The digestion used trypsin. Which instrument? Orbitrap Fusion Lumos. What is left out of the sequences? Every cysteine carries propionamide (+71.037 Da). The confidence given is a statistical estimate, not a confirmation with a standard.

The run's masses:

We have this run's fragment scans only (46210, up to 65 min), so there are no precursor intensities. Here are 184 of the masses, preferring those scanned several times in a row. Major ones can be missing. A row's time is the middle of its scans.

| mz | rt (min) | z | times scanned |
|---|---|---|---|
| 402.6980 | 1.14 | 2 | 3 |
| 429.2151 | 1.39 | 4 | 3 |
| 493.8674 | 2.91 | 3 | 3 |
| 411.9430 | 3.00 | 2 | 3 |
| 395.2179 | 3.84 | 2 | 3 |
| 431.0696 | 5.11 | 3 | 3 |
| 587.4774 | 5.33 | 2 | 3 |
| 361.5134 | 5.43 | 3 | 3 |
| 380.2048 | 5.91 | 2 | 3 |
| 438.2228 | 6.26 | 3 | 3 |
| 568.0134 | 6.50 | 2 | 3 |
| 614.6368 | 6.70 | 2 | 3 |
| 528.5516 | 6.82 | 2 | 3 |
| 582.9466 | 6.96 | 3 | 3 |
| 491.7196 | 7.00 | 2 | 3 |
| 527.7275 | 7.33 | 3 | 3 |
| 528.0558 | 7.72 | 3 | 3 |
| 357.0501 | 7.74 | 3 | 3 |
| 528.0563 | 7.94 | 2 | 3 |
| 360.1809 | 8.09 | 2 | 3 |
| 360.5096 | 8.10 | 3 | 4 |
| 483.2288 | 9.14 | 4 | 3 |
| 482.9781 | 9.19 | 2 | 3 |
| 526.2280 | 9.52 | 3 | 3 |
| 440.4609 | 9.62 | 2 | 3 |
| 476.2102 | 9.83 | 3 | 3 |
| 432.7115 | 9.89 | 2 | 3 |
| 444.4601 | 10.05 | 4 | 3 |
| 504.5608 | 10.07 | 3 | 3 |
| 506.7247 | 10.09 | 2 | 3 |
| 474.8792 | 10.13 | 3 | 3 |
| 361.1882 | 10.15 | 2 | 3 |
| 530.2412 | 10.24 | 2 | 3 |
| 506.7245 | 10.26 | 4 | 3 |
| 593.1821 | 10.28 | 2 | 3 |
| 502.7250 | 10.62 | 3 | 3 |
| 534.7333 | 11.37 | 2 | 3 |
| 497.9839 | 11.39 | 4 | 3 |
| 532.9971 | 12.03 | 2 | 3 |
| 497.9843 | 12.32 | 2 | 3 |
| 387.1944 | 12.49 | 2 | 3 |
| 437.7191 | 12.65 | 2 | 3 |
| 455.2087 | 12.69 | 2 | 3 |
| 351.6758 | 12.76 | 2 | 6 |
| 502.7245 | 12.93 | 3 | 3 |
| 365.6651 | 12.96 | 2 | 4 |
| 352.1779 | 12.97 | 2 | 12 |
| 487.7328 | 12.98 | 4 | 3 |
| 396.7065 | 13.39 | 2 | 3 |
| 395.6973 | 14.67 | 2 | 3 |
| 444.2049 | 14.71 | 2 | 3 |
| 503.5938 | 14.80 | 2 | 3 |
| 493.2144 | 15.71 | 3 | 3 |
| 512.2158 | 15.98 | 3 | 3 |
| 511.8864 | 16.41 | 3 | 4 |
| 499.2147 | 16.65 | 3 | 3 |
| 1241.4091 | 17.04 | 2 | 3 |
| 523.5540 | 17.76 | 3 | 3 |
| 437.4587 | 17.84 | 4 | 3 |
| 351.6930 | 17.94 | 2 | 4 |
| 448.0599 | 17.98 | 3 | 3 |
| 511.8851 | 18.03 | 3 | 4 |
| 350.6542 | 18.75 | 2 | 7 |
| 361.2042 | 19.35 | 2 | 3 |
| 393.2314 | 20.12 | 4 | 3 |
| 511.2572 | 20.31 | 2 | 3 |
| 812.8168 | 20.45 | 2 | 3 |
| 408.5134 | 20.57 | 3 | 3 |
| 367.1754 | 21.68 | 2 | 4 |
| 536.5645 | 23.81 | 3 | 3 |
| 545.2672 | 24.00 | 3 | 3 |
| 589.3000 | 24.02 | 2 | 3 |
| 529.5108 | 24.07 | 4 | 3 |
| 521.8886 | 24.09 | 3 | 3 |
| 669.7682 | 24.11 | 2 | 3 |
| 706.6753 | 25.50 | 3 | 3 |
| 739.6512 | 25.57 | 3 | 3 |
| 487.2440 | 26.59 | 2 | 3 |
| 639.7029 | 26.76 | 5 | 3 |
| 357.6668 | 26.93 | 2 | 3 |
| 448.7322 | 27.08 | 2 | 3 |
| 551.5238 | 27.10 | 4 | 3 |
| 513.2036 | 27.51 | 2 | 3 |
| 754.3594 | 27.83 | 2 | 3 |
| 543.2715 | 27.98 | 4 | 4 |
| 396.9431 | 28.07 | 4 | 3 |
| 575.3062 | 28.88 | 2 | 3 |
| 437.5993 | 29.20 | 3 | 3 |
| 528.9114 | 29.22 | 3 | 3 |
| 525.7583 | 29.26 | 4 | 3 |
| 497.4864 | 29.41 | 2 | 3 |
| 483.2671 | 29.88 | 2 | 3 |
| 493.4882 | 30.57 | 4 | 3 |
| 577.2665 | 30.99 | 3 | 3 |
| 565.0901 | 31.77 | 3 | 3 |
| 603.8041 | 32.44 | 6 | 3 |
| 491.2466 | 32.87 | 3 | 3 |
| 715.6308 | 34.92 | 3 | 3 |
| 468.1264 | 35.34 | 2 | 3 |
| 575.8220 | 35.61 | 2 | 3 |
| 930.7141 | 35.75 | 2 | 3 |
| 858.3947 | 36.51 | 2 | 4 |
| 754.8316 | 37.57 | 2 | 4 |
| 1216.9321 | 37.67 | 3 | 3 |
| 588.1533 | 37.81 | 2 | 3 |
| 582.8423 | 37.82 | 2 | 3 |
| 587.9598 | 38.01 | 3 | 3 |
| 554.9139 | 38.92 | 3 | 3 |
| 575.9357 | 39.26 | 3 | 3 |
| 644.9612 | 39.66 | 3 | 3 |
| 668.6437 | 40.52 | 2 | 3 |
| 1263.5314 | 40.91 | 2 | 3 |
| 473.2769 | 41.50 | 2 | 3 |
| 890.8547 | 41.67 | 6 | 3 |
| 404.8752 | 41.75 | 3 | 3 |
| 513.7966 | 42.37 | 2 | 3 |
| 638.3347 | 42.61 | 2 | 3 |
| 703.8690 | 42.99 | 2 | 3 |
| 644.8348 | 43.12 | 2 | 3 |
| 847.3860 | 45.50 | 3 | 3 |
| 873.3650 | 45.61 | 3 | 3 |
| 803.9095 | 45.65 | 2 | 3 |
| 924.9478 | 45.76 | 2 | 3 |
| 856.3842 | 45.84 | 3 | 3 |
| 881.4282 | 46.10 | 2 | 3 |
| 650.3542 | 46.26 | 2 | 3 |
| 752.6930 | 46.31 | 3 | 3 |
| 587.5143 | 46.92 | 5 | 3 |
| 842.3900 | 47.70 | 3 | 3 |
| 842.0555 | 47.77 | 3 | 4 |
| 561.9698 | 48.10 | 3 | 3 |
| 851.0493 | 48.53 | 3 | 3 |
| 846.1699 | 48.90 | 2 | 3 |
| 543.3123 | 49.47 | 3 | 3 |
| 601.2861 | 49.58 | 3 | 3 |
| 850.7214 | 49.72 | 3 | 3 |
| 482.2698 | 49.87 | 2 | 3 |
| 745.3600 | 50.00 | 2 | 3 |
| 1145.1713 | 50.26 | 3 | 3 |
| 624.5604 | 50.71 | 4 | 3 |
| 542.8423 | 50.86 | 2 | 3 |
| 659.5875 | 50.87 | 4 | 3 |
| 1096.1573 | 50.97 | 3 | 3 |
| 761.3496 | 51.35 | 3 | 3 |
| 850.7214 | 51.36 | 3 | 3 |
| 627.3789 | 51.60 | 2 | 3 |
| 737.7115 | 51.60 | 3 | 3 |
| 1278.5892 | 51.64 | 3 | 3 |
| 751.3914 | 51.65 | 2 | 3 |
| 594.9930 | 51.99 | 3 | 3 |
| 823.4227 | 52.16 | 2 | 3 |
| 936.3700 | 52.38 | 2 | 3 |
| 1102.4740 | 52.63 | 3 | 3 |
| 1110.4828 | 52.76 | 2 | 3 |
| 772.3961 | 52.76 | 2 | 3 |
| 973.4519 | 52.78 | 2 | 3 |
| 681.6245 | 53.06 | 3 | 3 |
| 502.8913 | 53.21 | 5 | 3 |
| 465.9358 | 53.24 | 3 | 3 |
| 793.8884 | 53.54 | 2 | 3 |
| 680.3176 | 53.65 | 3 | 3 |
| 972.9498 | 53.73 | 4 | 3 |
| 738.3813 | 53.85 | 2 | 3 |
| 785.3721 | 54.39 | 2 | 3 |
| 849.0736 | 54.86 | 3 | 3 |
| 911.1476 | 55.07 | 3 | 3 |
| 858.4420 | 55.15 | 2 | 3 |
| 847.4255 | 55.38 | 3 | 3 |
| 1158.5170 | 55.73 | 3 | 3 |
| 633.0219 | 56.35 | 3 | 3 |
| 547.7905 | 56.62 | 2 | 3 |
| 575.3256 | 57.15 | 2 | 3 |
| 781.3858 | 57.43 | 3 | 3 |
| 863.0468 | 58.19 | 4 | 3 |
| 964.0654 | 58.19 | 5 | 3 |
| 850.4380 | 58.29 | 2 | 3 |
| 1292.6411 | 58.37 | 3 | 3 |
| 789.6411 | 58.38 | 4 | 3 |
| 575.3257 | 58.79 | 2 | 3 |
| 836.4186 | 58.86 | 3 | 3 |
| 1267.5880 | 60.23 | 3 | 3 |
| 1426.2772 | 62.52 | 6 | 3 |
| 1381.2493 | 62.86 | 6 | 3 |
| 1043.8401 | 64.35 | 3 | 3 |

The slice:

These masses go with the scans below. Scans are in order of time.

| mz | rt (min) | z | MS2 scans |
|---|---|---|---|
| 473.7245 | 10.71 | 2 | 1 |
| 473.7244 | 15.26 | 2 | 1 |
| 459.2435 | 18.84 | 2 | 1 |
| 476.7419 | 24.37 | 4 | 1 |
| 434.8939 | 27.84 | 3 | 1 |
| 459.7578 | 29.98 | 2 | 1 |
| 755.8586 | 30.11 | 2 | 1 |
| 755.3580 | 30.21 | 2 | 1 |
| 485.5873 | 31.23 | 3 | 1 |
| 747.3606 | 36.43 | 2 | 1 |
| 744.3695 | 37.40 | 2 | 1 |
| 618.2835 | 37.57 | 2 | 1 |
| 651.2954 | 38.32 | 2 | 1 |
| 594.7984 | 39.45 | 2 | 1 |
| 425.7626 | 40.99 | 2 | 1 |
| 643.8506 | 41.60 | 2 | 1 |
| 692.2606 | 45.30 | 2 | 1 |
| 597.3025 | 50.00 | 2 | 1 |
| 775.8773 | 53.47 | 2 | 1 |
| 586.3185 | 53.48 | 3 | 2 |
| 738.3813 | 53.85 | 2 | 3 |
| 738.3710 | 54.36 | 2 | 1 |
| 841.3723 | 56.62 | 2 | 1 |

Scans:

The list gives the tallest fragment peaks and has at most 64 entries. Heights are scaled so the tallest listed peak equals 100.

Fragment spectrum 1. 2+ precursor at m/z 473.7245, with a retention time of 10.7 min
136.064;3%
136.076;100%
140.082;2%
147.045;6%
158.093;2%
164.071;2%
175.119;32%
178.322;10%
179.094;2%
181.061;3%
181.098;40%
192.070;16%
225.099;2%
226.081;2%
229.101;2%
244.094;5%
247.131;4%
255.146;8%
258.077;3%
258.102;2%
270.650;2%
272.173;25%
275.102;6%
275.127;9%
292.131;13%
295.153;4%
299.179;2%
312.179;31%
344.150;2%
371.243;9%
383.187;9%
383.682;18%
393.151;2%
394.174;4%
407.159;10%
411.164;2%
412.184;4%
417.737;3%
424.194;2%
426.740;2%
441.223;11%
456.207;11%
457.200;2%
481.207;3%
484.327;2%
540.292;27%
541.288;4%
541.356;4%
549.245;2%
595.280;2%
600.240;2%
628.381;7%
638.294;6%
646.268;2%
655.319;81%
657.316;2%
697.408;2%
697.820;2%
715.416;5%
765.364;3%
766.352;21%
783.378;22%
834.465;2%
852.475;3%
Candidate sequences:
* YQDVEHR - 99%
Ions assigned: y1 at 175.119, y2 at 312.179, y3 at 441.223, y4 at 540.292, y4(2+) at 270.650, y5 at 655.319, y6 at 783.378, b2 at 292.131, b3 at 407.159, y1-NH3 at 158.093, y2-NH3 at 295.153, y3-NH3 at 424.194, y5-NH3 at 638.294, y6-H2O at 765.364, y6-NH3 at 766.352, y6-H2O(2+) at 383.187, y6-NH3(2+) at 383.682, b2-NH3 at 275.102, internal QD at 244.094, internal DVE at 344.150, internal DVEH at 481.207, immonium Y at 136.076

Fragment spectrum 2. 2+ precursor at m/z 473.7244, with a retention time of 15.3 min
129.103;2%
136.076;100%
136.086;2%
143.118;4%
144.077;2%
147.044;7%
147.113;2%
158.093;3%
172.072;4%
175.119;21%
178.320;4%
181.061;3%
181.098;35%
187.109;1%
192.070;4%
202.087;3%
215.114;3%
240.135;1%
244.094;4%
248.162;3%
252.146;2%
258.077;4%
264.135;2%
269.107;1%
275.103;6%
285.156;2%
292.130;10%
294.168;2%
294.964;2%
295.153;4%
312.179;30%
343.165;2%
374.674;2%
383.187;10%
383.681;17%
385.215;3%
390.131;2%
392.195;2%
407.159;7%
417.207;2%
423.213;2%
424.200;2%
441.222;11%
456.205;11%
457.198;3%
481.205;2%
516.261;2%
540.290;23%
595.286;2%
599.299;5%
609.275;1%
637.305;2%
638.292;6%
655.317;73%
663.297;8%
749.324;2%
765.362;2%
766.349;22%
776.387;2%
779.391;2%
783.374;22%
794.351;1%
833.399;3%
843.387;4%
The same precursor as scan 1, but 5 min later. Shared peaks include that scan's b2, b3, y1, y2, y3, y4, y5 and y6.
Candidate sequences:
* YQDVEHR - 99%
Ions assigned: y1 at 175.119, y2 at 312.179, y3 at 441.222, y4 at 540.290, y5 at 655.317, y6 at 783.374, y6(2+) at 392.195, b2 at 292.130, b3 at 407.159, y1-NH3 at 158.093, y2-H2O at 294.168, y2-NH3 at 295.153, y3-H2O at 423.213, y3-NH3 at 424.200, y5-H2O at 637.305, y5-NH3 at 638.292, y6-H2O at 765.362, y6-NH3 at 766.349, y6-H2O(2+) at 383.187, y6-NH3(2+) at 383.681, b2-NH3 at 275.103, b3-NH3 at 390.131, a2 at 264.135, internal QD at 244.094, internal DVEH at 481.205, immonium Y at 136.076

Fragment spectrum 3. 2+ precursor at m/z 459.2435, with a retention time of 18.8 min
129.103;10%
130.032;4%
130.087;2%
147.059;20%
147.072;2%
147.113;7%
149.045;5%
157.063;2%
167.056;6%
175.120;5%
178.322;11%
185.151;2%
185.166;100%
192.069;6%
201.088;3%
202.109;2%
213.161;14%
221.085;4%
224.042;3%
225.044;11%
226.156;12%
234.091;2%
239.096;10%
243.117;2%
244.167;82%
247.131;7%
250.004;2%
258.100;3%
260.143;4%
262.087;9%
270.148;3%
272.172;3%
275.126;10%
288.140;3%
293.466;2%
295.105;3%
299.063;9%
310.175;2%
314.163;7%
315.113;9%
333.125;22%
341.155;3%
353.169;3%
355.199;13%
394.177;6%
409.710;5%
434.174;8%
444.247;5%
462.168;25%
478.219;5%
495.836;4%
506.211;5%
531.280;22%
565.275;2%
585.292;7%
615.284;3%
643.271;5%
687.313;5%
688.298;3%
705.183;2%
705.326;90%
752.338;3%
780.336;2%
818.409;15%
Candidate sequences:
* VICSAEPK - 99%
Ions assigned: y1 at 147.113, y2 at 244.167, y4 at 444.247, y5 at 531.280, y6 at 705.326, y6(2+) at 353.169, y7 at 818.409, y7(2+) at 409.710, b2 at 213.161, y1-H2O at 129.103, y1-NH3 at 130.087, y2-H2O at 226.156, y3-H2O at 355.199, y6-H2O at 687.313, y6-NH3 at 688.298, a2 at 185.166, internal AE at 201.088, internal CS-CO at 234.091, internal IC-CO at 260.143, internal CS at 262.087, internal IC at 288.140, internal CSA-H2O at 315.113, internal CSA at 333.125, internal CSAE at 462.168

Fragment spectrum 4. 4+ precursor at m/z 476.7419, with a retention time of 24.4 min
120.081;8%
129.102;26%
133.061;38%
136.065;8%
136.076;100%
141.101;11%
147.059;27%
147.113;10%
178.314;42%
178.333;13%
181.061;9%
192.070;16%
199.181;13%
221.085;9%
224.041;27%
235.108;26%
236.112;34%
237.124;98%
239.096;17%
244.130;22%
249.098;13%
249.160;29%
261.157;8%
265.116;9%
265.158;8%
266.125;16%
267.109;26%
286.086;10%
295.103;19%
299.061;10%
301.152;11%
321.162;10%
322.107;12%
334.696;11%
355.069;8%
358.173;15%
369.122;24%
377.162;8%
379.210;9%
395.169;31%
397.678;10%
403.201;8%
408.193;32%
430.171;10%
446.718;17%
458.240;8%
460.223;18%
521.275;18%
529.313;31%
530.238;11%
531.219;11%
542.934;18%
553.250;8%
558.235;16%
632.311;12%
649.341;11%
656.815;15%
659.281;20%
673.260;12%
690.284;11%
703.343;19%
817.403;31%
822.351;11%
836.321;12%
Candidate sequences:
* YIADKHNMLGGCPKER picked at isotope +1 - 30%
Ions assigned: y4 at 529.313, y4(2+) at 265.158, y5 at 703.343, y7 at 817.403, y11(2+) at 656.815, y14(3+) at 542.934, a2 at 249.160, immonium Y at 136.076

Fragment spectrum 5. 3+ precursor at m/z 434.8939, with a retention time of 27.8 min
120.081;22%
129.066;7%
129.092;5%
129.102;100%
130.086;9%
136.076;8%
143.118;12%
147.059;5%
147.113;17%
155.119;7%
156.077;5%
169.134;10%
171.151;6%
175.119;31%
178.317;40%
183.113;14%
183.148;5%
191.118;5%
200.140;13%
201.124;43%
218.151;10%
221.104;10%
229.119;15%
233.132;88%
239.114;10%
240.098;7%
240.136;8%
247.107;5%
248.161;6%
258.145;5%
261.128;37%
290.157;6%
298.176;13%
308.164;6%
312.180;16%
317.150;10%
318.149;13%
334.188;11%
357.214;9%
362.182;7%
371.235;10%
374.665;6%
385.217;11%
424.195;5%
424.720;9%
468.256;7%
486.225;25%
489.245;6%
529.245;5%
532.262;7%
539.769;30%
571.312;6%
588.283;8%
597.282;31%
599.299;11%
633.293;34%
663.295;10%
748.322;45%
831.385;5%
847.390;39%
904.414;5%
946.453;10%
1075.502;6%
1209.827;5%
Candidate sequences:
* VKEVVDFCHR - 99%
Ions assigned: y1 at 175.119, y2 at 312.180, y3 at 486.225, y4 at 633.293, y4(2+) at 317.150, y5 at 748.322, y5(2+) at 374.665, y6 at 847.390, y6(2+) at 424.195, y7 at 946.453, y8 at 1075.502, b3 at 357.214, y8-H2O(2+) at 529.245, immonium F at 120.081

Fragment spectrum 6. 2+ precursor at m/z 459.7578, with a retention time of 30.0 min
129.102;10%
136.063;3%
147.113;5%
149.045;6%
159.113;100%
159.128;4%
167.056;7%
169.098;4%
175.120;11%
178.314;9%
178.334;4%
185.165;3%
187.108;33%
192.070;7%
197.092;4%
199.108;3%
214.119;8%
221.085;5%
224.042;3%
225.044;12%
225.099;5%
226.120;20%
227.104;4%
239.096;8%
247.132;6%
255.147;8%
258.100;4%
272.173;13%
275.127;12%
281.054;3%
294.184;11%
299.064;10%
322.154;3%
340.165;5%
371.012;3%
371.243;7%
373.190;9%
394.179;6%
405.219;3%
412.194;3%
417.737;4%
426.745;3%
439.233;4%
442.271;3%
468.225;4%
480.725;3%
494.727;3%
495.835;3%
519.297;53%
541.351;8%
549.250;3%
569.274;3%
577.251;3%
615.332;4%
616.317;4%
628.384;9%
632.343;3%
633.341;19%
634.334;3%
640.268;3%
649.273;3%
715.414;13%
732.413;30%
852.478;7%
Candidate sequences:
* SVVNPQFK - 99%
Ions assigned: y1 at 147.113, y2 at 294.184, y4 at 519.297, y5 at 633.341, y6 at 732.413, b2 at 187.108, y1-H2O at 129.102, y3-NH3 at 405.219, y5-NH3 at 616.317, b2-H2O at 169.098, a2 at 159.113, internal VN at 214.119, internal PQ at 226.120, internal NPQ at 340.165, internal PQF at 373.190, internal VNPQ at 439.233

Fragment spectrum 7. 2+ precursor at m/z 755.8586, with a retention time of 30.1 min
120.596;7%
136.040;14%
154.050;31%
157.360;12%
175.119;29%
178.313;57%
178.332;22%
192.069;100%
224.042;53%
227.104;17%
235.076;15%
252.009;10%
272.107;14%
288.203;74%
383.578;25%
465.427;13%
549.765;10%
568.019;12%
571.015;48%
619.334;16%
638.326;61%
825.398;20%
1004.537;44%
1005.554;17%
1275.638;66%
Candidate sequences:
* SM[+15.9949]PCGTQVITTER picked at isotope +1 - 75%
Ions assigned: y1 at 175.119, y5 at 619.334, y9 at 1004.537, y11 at 1275.638, y11(2+) at 638.326, b2 at 235.076

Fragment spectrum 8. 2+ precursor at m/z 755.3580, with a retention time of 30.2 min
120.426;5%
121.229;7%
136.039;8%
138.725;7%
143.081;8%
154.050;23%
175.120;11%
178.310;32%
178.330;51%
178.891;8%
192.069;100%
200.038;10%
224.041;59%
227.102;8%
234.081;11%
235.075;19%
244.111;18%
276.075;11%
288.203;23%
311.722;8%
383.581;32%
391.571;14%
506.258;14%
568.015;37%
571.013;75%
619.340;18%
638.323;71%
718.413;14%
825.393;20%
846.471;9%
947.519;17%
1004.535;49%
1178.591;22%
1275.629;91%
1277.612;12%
Candidate sequences:
* SM[+15.9949]PCGTQVITTER - 99%
Ions assigned: y1 at 175.120, y4 at 506.258, y5 at 619.340, y6 at 718.413, y7 at 846.471, y8 at 947.519, y9 at 1004.535, y10 at 1178.591, y11 at 1275.629, y11(2+) at 638.323, b2 at 235.075

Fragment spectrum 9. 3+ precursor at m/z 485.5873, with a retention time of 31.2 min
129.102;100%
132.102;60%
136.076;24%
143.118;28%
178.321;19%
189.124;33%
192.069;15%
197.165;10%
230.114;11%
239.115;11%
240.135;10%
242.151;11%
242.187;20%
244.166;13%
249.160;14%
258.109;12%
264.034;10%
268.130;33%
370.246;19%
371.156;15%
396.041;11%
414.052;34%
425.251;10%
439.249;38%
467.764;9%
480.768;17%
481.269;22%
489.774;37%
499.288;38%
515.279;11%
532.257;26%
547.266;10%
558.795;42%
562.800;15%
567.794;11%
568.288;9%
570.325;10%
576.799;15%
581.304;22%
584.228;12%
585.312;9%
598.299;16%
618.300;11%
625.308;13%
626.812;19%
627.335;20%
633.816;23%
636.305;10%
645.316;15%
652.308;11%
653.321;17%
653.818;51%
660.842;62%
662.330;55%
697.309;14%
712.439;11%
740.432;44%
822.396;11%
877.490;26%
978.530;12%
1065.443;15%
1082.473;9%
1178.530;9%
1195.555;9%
Candidate sequences:
* KLQEAGIHTCNGL - 99%
Ions assigned: y1 at 132.102, y2 at 189.124, b2 at 242.187, b3 at 370.246, b4 at 499.288, b5 at 570.325, b7 at 740.432, b8 at 877.490, b8(2+) at 439.249, b9 at 978.530, b9(2+) at 489.774, b10(2+) at 576.799, b11(2+) at 633.816, b12(2+) at 662.330, y6-H2O at 697.309, y11-H2O at 1195.555, b9-H2O(2+) at 480.768, b10-H2O(2+) at 567.794, b10-NH3(2+) at 568.288, b11-NH3(2+) at 625.308, b12-H2O(2+) at 653.321, b12-NH3(2+) at 653.818, a7 at 712.439, internal QE-CO at 230.114, internal HT at 239.115, internal LQ at 242.151, internal QE at 258.109

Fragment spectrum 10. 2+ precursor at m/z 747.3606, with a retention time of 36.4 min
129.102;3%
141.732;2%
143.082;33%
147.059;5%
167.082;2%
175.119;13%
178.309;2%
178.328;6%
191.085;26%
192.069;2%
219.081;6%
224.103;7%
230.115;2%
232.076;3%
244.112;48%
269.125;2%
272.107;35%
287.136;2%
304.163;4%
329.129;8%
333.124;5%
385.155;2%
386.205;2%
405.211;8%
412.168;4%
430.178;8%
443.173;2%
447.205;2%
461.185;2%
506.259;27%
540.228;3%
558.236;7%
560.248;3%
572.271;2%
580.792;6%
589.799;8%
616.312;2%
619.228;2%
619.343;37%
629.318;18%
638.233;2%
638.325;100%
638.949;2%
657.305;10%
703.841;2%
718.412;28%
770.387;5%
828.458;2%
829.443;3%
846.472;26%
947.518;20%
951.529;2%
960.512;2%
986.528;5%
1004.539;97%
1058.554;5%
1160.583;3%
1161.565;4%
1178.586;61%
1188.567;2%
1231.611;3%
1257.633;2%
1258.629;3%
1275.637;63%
Relative to scan 8, the neutral mass is about 15.99 Da lighter. Recurring here: that scan's y5, y6, y7, y8, y9, y10, y11 and y11(2+). Moved by the same mass: scan 8's b2 to 219.081.
Candidate sequences:
* SMPCGTQVITTER - 99%
Ions assigned: y1 at 175.119, y2 at 304.163, y3 at 405.211, y4 at 506.259, y5 at 619.343, y6 at 718.412, y7 at 846.472, y8 at 947.518, y9 at 1004.539, y10 at 1178.586, y10(2+) at 589.799, y11 at 1275.637, y11(2+) at 638.325, y12(2+) at 703.841, b2 at 219.081, y2-NH3 at 287.136, y7-H2O at 828.458, y7-NH3 at 829.443, y9-H2O at 986.528, y10-H2O at 1160.583, y10-NH3 at 1161.565, y10-H2O(2+) at 580.792, y11-H2O at 1257.633, y11-H2O(2+) at 629.318, a2 at 191.085, internal TQ at 230.115, internal CG at 232.076, internal PC-CO at 244.112, internal PC at 272.107, internal PCG at 329.129, internal CGT at 333.124, internal GTQV at 386.205, internal PCGT at 430.178, internal CGTQ at 461.185, internal PCGTQ at 558.236, internal PCGTQV at 657.305, y11-H2O isotope at 1258.629

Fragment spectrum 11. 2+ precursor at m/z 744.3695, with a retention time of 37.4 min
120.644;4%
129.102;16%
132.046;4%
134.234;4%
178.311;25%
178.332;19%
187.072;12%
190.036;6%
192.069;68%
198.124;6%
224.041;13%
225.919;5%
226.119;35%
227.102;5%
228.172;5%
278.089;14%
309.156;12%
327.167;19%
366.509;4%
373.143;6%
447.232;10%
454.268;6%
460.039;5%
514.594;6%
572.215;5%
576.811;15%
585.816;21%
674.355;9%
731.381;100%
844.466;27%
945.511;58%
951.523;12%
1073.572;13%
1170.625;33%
Candidate sequences:
* GEMPQTIGGGIGQSR - 99%
Ions assigned: y4 at 447.232, y7 at 674.355, y8 at 731.381, y9 at 844.466, y10 at 945.511, y11 at 1073.572, y12 at 1170.625, y12(2+) at 585.816, b2 at 187.072, y12-H2O(2+) at 576.811, internal PQ-CO at 198.124, internal PQ at 226.119, internal PQT-H2O at 309.156, internal PQT at 327.167

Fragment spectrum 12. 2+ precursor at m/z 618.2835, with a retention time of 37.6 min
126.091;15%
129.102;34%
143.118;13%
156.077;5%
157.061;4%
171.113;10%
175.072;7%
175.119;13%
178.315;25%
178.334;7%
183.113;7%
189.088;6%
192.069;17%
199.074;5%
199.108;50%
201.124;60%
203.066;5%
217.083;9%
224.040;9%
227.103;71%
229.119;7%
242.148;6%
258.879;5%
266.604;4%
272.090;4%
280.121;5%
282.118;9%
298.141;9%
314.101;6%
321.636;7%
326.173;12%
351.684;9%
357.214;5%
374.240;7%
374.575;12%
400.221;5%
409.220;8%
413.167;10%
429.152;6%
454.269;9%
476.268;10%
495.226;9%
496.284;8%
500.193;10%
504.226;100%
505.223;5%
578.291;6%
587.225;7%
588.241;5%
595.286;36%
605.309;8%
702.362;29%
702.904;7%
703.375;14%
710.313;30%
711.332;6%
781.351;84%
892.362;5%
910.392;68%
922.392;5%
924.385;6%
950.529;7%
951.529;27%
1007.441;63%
Candidate sequences:
* DLPEADGESFR - 99%
Ions assigned: y1 at 175.119, y3 at 409.220, y5 at 595.286, y6 at 710.313, y7 at 781.351, y8 at 910.392, y9 at 1007.441, y9(2+) at 504.226, b2 at 229.119, b3 at 326.173, y9-H2O(2+) at 495.226, a2 at 201.124, internal ES-CO at 189.088, internal ES-H2O at 199.074, internal PE-CO at 199.108, internal ES at 217.083, internal PE at 227.103, internal PEA at 298.141, internal PEAD at 413.167

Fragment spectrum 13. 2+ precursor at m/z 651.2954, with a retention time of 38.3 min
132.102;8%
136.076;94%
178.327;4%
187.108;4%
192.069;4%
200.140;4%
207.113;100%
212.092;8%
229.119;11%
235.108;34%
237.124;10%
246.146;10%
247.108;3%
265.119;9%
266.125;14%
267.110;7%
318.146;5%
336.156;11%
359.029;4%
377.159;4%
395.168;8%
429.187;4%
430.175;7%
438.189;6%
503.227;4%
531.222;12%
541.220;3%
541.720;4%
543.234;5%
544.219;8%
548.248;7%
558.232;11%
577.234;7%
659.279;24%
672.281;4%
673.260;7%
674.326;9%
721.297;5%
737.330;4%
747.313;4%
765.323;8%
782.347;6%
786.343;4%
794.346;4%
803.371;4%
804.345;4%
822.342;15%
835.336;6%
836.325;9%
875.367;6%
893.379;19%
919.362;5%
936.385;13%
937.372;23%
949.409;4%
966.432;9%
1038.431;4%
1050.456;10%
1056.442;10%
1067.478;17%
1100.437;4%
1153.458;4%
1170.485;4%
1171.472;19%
Candidate sequences:
* AYTYEHQYNL - 99%
Ions assigned: y1 at 132.102, y2 at 246.146, y5 at 674.326, y6 at 803.371, y7 at 966.432, y8 at 1067.478, b2 at 235.108, b3 at 336.156, b6 at 765.323, b7 at 893.379, b8 at 1056.442, b9 at 1170.485, y2-NH3 at 229.119, y6-NH3 at 786.343, y7-NH3 at 949.409, y8-NH3 at 1050.456, b3-H2O at 318.146, b6-H2O at 747.313, b7-H2O at 875.367, b7-H2O(2+) at 438.189, b8-H2O at 1038.431, b9-NH3 at 1153.458, b9-NH3(2+) at 577.234, a2 at 207.113, a6 at 737.330, internal YT-CO at 237.124, internal YT-H2O at 247.108, internal YT at 265.119, internal HQ at 266.125, internal EH at 267.110, internal EHQ-H2O at 377.159, internal EHQ at 395.168, internal HQY at 429.187, internal YEH at 430.175, internal TYEH at 531.222, internal HQYN at 543.234, internal YEHQ at 558.232, immonium Y at 136.076

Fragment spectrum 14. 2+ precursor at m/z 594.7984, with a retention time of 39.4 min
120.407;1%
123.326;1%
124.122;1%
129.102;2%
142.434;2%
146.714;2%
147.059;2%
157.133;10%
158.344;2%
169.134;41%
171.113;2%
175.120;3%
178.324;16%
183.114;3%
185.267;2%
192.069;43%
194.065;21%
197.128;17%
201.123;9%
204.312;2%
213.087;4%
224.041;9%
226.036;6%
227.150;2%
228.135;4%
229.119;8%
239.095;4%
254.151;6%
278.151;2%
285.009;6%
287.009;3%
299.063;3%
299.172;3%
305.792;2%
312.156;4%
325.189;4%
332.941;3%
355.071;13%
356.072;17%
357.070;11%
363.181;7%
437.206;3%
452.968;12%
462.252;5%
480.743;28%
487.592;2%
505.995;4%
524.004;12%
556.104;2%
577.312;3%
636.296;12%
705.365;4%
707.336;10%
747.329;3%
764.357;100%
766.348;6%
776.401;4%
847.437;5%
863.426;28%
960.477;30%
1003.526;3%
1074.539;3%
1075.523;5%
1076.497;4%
Candidate sequences:
* IDPVGACVGMR - 99%
Ions assigned: y1 at 175.120, y3 at 363.181, y4 at 462.252, y5 at 636.296, y6 at 707.336, y7 at 764.357, y8 at 863.426, y9 at 960.477, y9(2+) at 480.743, b2 at 229.119, y7-NH3 at 747.329, a2 at 201.123, internal PV-CO at 169.134, internal PV at 197.128, internal DP at 213.087, internal VGA at 228.135, internal PVG at 254.151, internal DPV at 312.156, internal PVGA at 325.189

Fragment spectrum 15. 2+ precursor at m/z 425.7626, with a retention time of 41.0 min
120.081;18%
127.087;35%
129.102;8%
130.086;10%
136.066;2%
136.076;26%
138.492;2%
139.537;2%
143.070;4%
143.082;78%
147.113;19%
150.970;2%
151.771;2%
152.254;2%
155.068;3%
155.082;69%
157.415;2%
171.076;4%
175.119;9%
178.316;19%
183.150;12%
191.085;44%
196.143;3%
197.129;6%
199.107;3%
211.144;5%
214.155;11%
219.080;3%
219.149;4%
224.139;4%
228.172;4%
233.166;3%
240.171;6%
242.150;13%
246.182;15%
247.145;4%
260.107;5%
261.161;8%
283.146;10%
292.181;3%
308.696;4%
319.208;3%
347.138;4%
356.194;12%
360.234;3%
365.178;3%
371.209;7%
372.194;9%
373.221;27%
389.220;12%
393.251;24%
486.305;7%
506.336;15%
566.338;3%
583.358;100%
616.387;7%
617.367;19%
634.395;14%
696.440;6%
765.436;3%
Candidate sequences:
* GPIPLPTR - 80%
Ions assigned: y1 at 175.119, y3 at 373.221, y4 at 486.305, y5 at 583.358, y5(2+) at 292.181, y6 at 696.440, b2 at 155.082, y3-NH3 at 356.194, y5-NH3 at 566.338, a2 at 127.087, a3 at 240.171

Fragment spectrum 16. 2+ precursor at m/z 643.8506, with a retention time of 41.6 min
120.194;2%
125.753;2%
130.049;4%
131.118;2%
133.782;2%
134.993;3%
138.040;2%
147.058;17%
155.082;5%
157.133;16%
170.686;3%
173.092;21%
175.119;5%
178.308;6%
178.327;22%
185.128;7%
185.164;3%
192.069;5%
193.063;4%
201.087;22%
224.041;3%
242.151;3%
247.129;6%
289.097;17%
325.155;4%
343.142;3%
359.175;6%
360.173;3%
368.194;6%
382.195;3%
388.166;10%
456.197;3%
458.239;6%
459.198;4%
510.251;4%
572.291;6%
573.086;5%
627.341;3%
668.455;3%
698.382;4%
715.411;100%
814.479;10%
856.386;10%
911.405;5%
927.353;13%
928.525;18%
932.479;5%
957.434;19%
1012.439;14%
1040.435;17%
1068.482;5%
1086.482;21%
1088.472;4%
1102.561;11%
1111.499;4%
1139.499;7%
Candidate sequences:
* AICNVPGSSLVR - 90%
Ions assigned: y1 at 175.119, y7 at 715.411, y8 at 814.479, y9 at 928.525, y10 at 1102.561, b2 at 185.128, b3 at 359.175, b5 at 572.291, y7-NH3 at 698.382, b4-NH3 at 456.197, a2 at 157.133, internal NVPG at 368.194, internal CNV at 388.166

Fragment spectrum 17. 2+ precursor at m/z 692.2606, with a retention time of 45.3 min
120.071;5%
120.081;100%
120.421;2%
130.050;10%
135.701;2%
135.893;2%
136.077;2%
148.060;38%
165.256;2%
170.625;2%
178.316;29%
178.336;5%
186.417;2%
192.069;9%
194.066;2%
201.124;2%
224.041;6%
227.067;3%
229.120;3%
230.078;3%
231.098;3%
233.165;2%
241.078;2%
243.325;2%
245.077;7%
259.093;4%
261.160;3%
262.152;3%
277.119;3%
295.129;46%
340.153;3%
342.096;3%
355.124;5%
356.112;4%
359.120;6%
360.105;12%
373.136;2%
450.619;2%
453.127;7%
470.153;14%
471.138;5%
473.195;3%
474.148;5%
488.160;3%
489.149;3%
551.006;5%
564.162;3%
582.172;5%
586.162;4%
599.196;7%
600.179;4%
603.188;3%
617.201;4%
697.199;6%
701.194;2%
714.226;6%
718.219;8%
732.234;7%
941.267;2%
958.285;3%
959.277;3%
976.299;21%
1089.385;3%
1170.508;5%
Candidate sequences:
* EENDEDEDLFE - 99%
Ions assigned: y1 at 148.060, y2 at 295.129, b2 at 259.093, b3 at 373.136, b4 at 488.160, b5 at 617.201, b6 at 732.234, b8 at 976.299, b9 at 1089.385, y1-H2O at 130.050, y2-H2O at 277.119, b2-H2O at 241.078, b3-H2O at 355.124, b3-NH3 at 356.112, b4-H2O at 470.153, b4-NH3 at 471.138, b5-H2O at 599.196, b5-NH3 at 600.179, b6-H2O at 714.226, b8-H2O at 958.285, b8-NH3 at 959.277, a2 at 231.098, internal DL-CO at 201.124, internal DE-H2O at 227.067, internal DL at 229.120, internal ND at 230.078, internal LF-CO at 233.165, internal DE at 245.077, internal LF at 261.160, internal END at 359.120, internal DED at 360.105, internal NDED at 474.148, internal DEDE at 489.149, immonium F at 120.081

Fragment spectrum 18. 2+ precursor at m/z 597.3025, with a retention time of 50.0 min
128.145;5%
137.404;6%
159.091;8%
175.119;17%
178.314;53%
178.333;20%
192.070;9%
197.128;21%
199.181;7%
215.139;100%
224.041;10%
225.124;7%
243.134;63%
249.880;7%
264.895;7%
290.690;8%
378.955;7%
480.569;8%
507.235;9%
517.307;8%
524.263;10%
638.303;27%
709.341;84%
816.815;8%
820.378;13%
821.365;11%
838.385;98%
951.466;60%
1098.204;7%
Candidate sequences:
* ELLEANWYR - 99%
Ions assigned: y1 at 175.119, y3 at 524.263, y4 at 638.303, y5 at 709.341, y6 at 838.385, y7 at 951.466, b2 at 243.134, y3-NH3 at 507.235, y6-H2O at 820.378, y6-NH3 at 821.365, b2-H2O at 225.124, a2 at 215.139, immonium W at 159.091

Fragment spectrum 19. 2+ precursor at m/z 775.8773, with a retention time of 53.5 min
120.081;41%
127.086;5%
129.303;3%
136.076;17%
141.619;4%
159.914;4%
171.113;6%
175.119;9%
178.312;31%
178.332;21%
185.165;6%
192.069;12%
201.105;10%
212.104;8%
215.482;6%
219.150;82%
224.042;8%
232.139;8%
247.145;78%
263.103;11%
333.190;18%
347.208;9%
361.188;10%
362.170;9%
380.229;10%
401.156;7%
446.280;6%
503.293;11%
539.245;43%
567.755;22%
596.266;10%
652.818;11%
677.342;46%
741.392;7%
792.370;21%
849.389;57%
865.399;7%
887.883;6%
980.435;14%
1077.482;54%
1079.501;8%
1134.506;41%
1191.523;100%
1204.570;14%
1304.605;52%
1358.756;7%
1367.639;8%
Candidate sequences:
* FVIGGPMGDCGLTGR - 99%
Ions assigned: y1 at 175.119, y2 at 232.139, y3 at 333.190, y4 at 446.280, y5 at 503.293, y6 at 677.342, y7 at 792.370, y8 at 849.389, y9 at 980.435, y10 at 1077.482, y10(2+) at 539.245, y11 at 1134.506, y11(2+) at 567.755, y12 at 1191.523, y12(2+) at 596.266, y13 at 1304.605, y13(2+) at 652.818, b2 at 247.145, a2 at 219.150, internal IG at 171.113, internal GGP at 212.104, immonium F at 120.081

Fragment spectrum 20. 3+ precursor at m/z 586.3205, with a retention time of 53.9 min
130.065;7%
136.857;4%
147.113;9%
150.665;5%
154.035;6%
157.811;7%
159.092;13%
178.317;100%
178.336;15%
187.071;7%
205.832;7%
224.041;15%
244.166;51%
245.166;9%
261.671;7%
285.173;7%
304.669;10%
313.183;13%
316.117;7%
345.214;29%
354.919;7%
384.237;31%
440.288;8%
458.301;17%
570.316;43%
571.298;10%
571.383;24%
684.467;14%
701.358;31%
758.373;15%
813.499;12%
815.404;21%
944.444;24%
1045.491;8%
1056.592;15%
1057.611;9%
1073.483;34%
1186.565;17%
Candidate sequences:
* RQVWMGGEELILTPK - 99%
Ions assigned: y1 at 147.113, y2 at 244.166, y3 at 345.214, y4 at 458.301, y5 at 571.383, y6 at 684.467, y10 at 1056.592, b3 at 384.237, b4 at 570.316, b5 at 701.358, b6 at 758.373, b7 at 815.404, b8 at 944.444, b9 at 1073.483, b10 at 1186.565, y4-H2O at 440.288, a9 at 1045.491, internal GE at 187.071, internal GEE at 316.117, immonium W at 159.092

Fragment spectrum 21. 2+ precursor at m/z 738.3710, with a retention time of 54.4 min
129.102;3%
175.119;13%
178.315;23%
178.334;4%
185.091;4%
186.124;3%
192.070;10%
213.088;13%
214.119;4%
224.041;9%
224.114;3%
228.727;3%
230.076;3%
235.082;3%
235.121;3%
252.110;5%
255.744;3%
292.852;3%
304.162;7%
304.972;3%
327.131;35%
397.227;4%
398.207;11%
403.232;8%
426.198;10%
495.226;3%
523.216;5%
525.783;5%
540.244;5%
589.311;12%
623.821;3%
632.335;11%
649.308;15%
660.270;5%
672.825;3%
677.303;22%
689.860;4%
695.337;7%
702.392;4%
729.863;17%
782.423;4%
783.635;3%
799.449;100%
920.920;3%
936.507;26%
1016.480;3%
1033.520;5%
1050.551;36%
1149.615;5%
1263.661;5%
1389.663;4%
Candidate sequences:
* PDNVNHPLWVER - 90%
Ions assigned: y1 at 175.119, y2 at 304.162, y3 at 403.232, y4 at 589.311, y5 at 702.392, y6 at 799.449, y7 at 936.507, y8 at 1050.551, y8(2+) at 525.783, y9 at 1149.615, y10 at 1263.661, y10(2+) at 632.335, b2 at 213.088, b3 at 327.131, b4 at 426.198, b5 at 540.244, b6 at 677.303, y6-NH3 at 782.423, y8-NH3 at 1033.520, y10-NH3(2+) at 623.821, b5-NH3 at 523.216, b6-NH3 at 660.270, a2 at 185.091, a4 at 398.207, a6 at 649.308, precursor-NH3(2+) at 729.863, internal NV-CO at 186.124, internal NV at 214.119, internal NH-CO at 224.114, internal DN at 230.076, internal HP at 235.121, internal NH at 252.110, internal PLW at 397.227

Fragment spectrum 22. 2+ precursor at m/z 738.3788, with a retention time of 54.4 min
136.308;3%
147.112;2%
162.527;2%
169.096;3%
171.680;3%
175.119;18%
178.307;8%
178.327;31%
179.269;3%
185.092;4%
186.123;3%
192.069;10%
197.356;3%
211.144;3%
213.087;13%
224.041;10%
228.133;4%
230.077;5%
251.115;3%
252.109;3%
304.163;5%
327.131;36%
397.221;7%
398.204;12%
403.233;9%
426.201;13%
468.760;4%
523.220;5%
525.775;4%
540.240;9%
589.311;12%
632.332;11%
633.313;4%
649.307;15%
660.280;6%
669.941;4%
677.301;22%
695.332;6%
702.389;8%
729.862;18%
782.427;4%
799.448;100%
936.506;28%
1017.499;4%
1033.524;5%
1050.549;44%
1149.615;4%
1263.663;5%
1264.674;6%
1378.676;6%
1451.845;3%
Same precursor as scan 21 and at about the same time. The peaks in common include that scan's y5, y6, y7, y8, y8(2+), y9, y10 and y10(2+).
Candidate sequences:
* PDNVNHPLWVER - 99%
Ions assigned: y1 at 175.119, y2 at 304.163, y3 at 403.233, y4 at 589.311, y5 at 702.389, y6 at 799.448, y7 at 936.506, y7(2+) at 468.760, y8 at 1050.549, y8(2+) at 525.775, y9 at 1149.615, y10 at 1263.663, y10(2+) at 632.332, y11 at 1378.676, b2 at 213.087, b3 at 327.131, b4 at 426.201, b5 at 540.240, b6 at 677.301, y6-NH3 at 782.427, y8-NH3 at 1033.524, b5-NH3 at 523.220, b6-NH3 at 660.280, a2 at 185.092, a4 at 398.204, a6 at 649.307, precursor-NH3(2+) at 729.862, internal PL at 211.144, internal DN at 230.077, internal NH at 252.109, internal PLW at 397.221, y10 isotope at 1264.674

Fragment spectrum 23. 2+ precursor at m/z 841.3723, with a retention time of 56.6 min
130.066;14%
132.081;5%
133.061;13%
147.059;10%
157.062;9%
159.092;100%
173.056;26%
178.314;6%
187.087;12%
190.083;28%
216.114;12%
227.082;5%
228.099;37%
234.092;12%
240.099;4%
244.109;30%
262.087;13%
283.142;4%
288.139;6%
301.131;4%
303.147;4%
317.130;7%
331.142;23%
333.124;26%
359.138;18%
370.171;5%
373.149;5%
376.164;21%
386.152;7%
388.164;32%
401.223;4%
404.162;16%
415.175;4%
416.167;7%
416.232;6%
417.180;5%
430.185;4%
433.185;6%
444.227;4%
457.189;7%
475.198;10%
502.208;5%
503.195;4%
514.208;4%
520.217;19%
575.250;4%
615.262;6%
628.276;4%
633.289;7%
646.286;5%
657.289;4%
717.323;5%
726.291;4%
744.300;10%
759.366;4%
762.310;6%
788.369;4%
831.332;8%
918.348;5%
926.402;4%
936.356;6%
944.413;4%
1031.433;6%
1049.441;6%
Candidate sequences:
* SCAAAGTECLISGWGN - 99%
Ions assigned: y1 at 133.061, y2 at 190.083, y3 at 376.164, y4 at 433.185, y5 at 520.217, b2 at 262.087, b3 at 333.124, b4 at 404.162, b5 at 475.198, b8 at 762.310, b9 at 936.356, b10 at 1049.441, y2-NH3 at 173.056, y3-NH3 at 359.138, y4-H2O at 415.175, y5-H2O at 502.208, y5-NH3 at 503.195, b4-H2O at 386.152, b5-H2O at 457.189, b6-H2O at 514.208, b7-H2O at 615.262, b8-H2O at 744.300, b9-H2O at 918.348, b10-H2O at 1031.433, a2 at 234.092, internal GW-CO at 216.114, internal GW at 244.109, internal CL at 288.139, internal GWG at 301.131, internal CAA at 317.130, internal SGW at 331.142, internal CAAA at 388.164, internal CLI at 401.223, internal ECL at 417.180, internal ISGW at 444.227, immonium W at 159.092

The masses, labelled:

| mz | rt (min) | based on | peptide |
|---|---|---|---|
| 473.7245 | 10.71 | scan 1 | YQDVEHR |
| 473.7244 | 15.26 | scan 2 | YQDVEHR |
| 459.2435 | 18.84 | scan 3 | VICSAEPK |
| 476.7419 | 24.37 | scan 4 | YIADKHNMLGGCPKER picked at isotope +1 (only a guess) |
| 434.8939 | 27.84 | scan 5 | VKEVVDFCHR |
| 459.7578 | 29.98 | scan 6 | SVVNPQFK |
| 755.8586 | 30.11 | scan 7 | SM[+15.9949]PCGTQVITTER picked at isotope +1 (uncertain) |
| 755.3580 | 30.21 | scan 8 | SM[+15.9949]PCGTQVITTER |
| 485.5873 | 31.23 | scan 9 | KLQEAGIHTCNGL |
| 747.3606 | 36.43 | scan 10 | SMPCGTQVITTER |
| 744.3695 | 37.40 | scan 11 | GEMPQTIGGGIGQSR |
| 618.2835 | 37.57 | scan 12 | DLPEADGESFR |
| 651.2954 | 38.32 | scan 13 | AYTYEHQYNL |
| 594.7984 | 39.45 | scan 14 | IDPVGACVGMR |
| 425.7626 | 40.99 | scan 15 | GPIPLPTR (uncertain) |
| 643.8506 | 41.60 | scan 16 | AICNVPGSSLVR |
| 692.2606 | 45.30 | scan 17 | EENDEDEDLFE |
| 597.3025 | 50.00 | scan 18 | ELLEANWYR |
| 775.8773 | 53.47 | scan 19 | FVIGGPMGDCGLTGR |
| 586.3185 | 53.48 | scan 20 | RQVWMGGEELILTPK |
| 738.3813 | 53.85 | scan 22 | PDNVNHPLWVER |
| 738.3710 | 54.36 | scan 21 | PDNVNHPLWVER |
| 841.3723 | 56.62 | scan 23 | SCAAAGTECLISGWGN |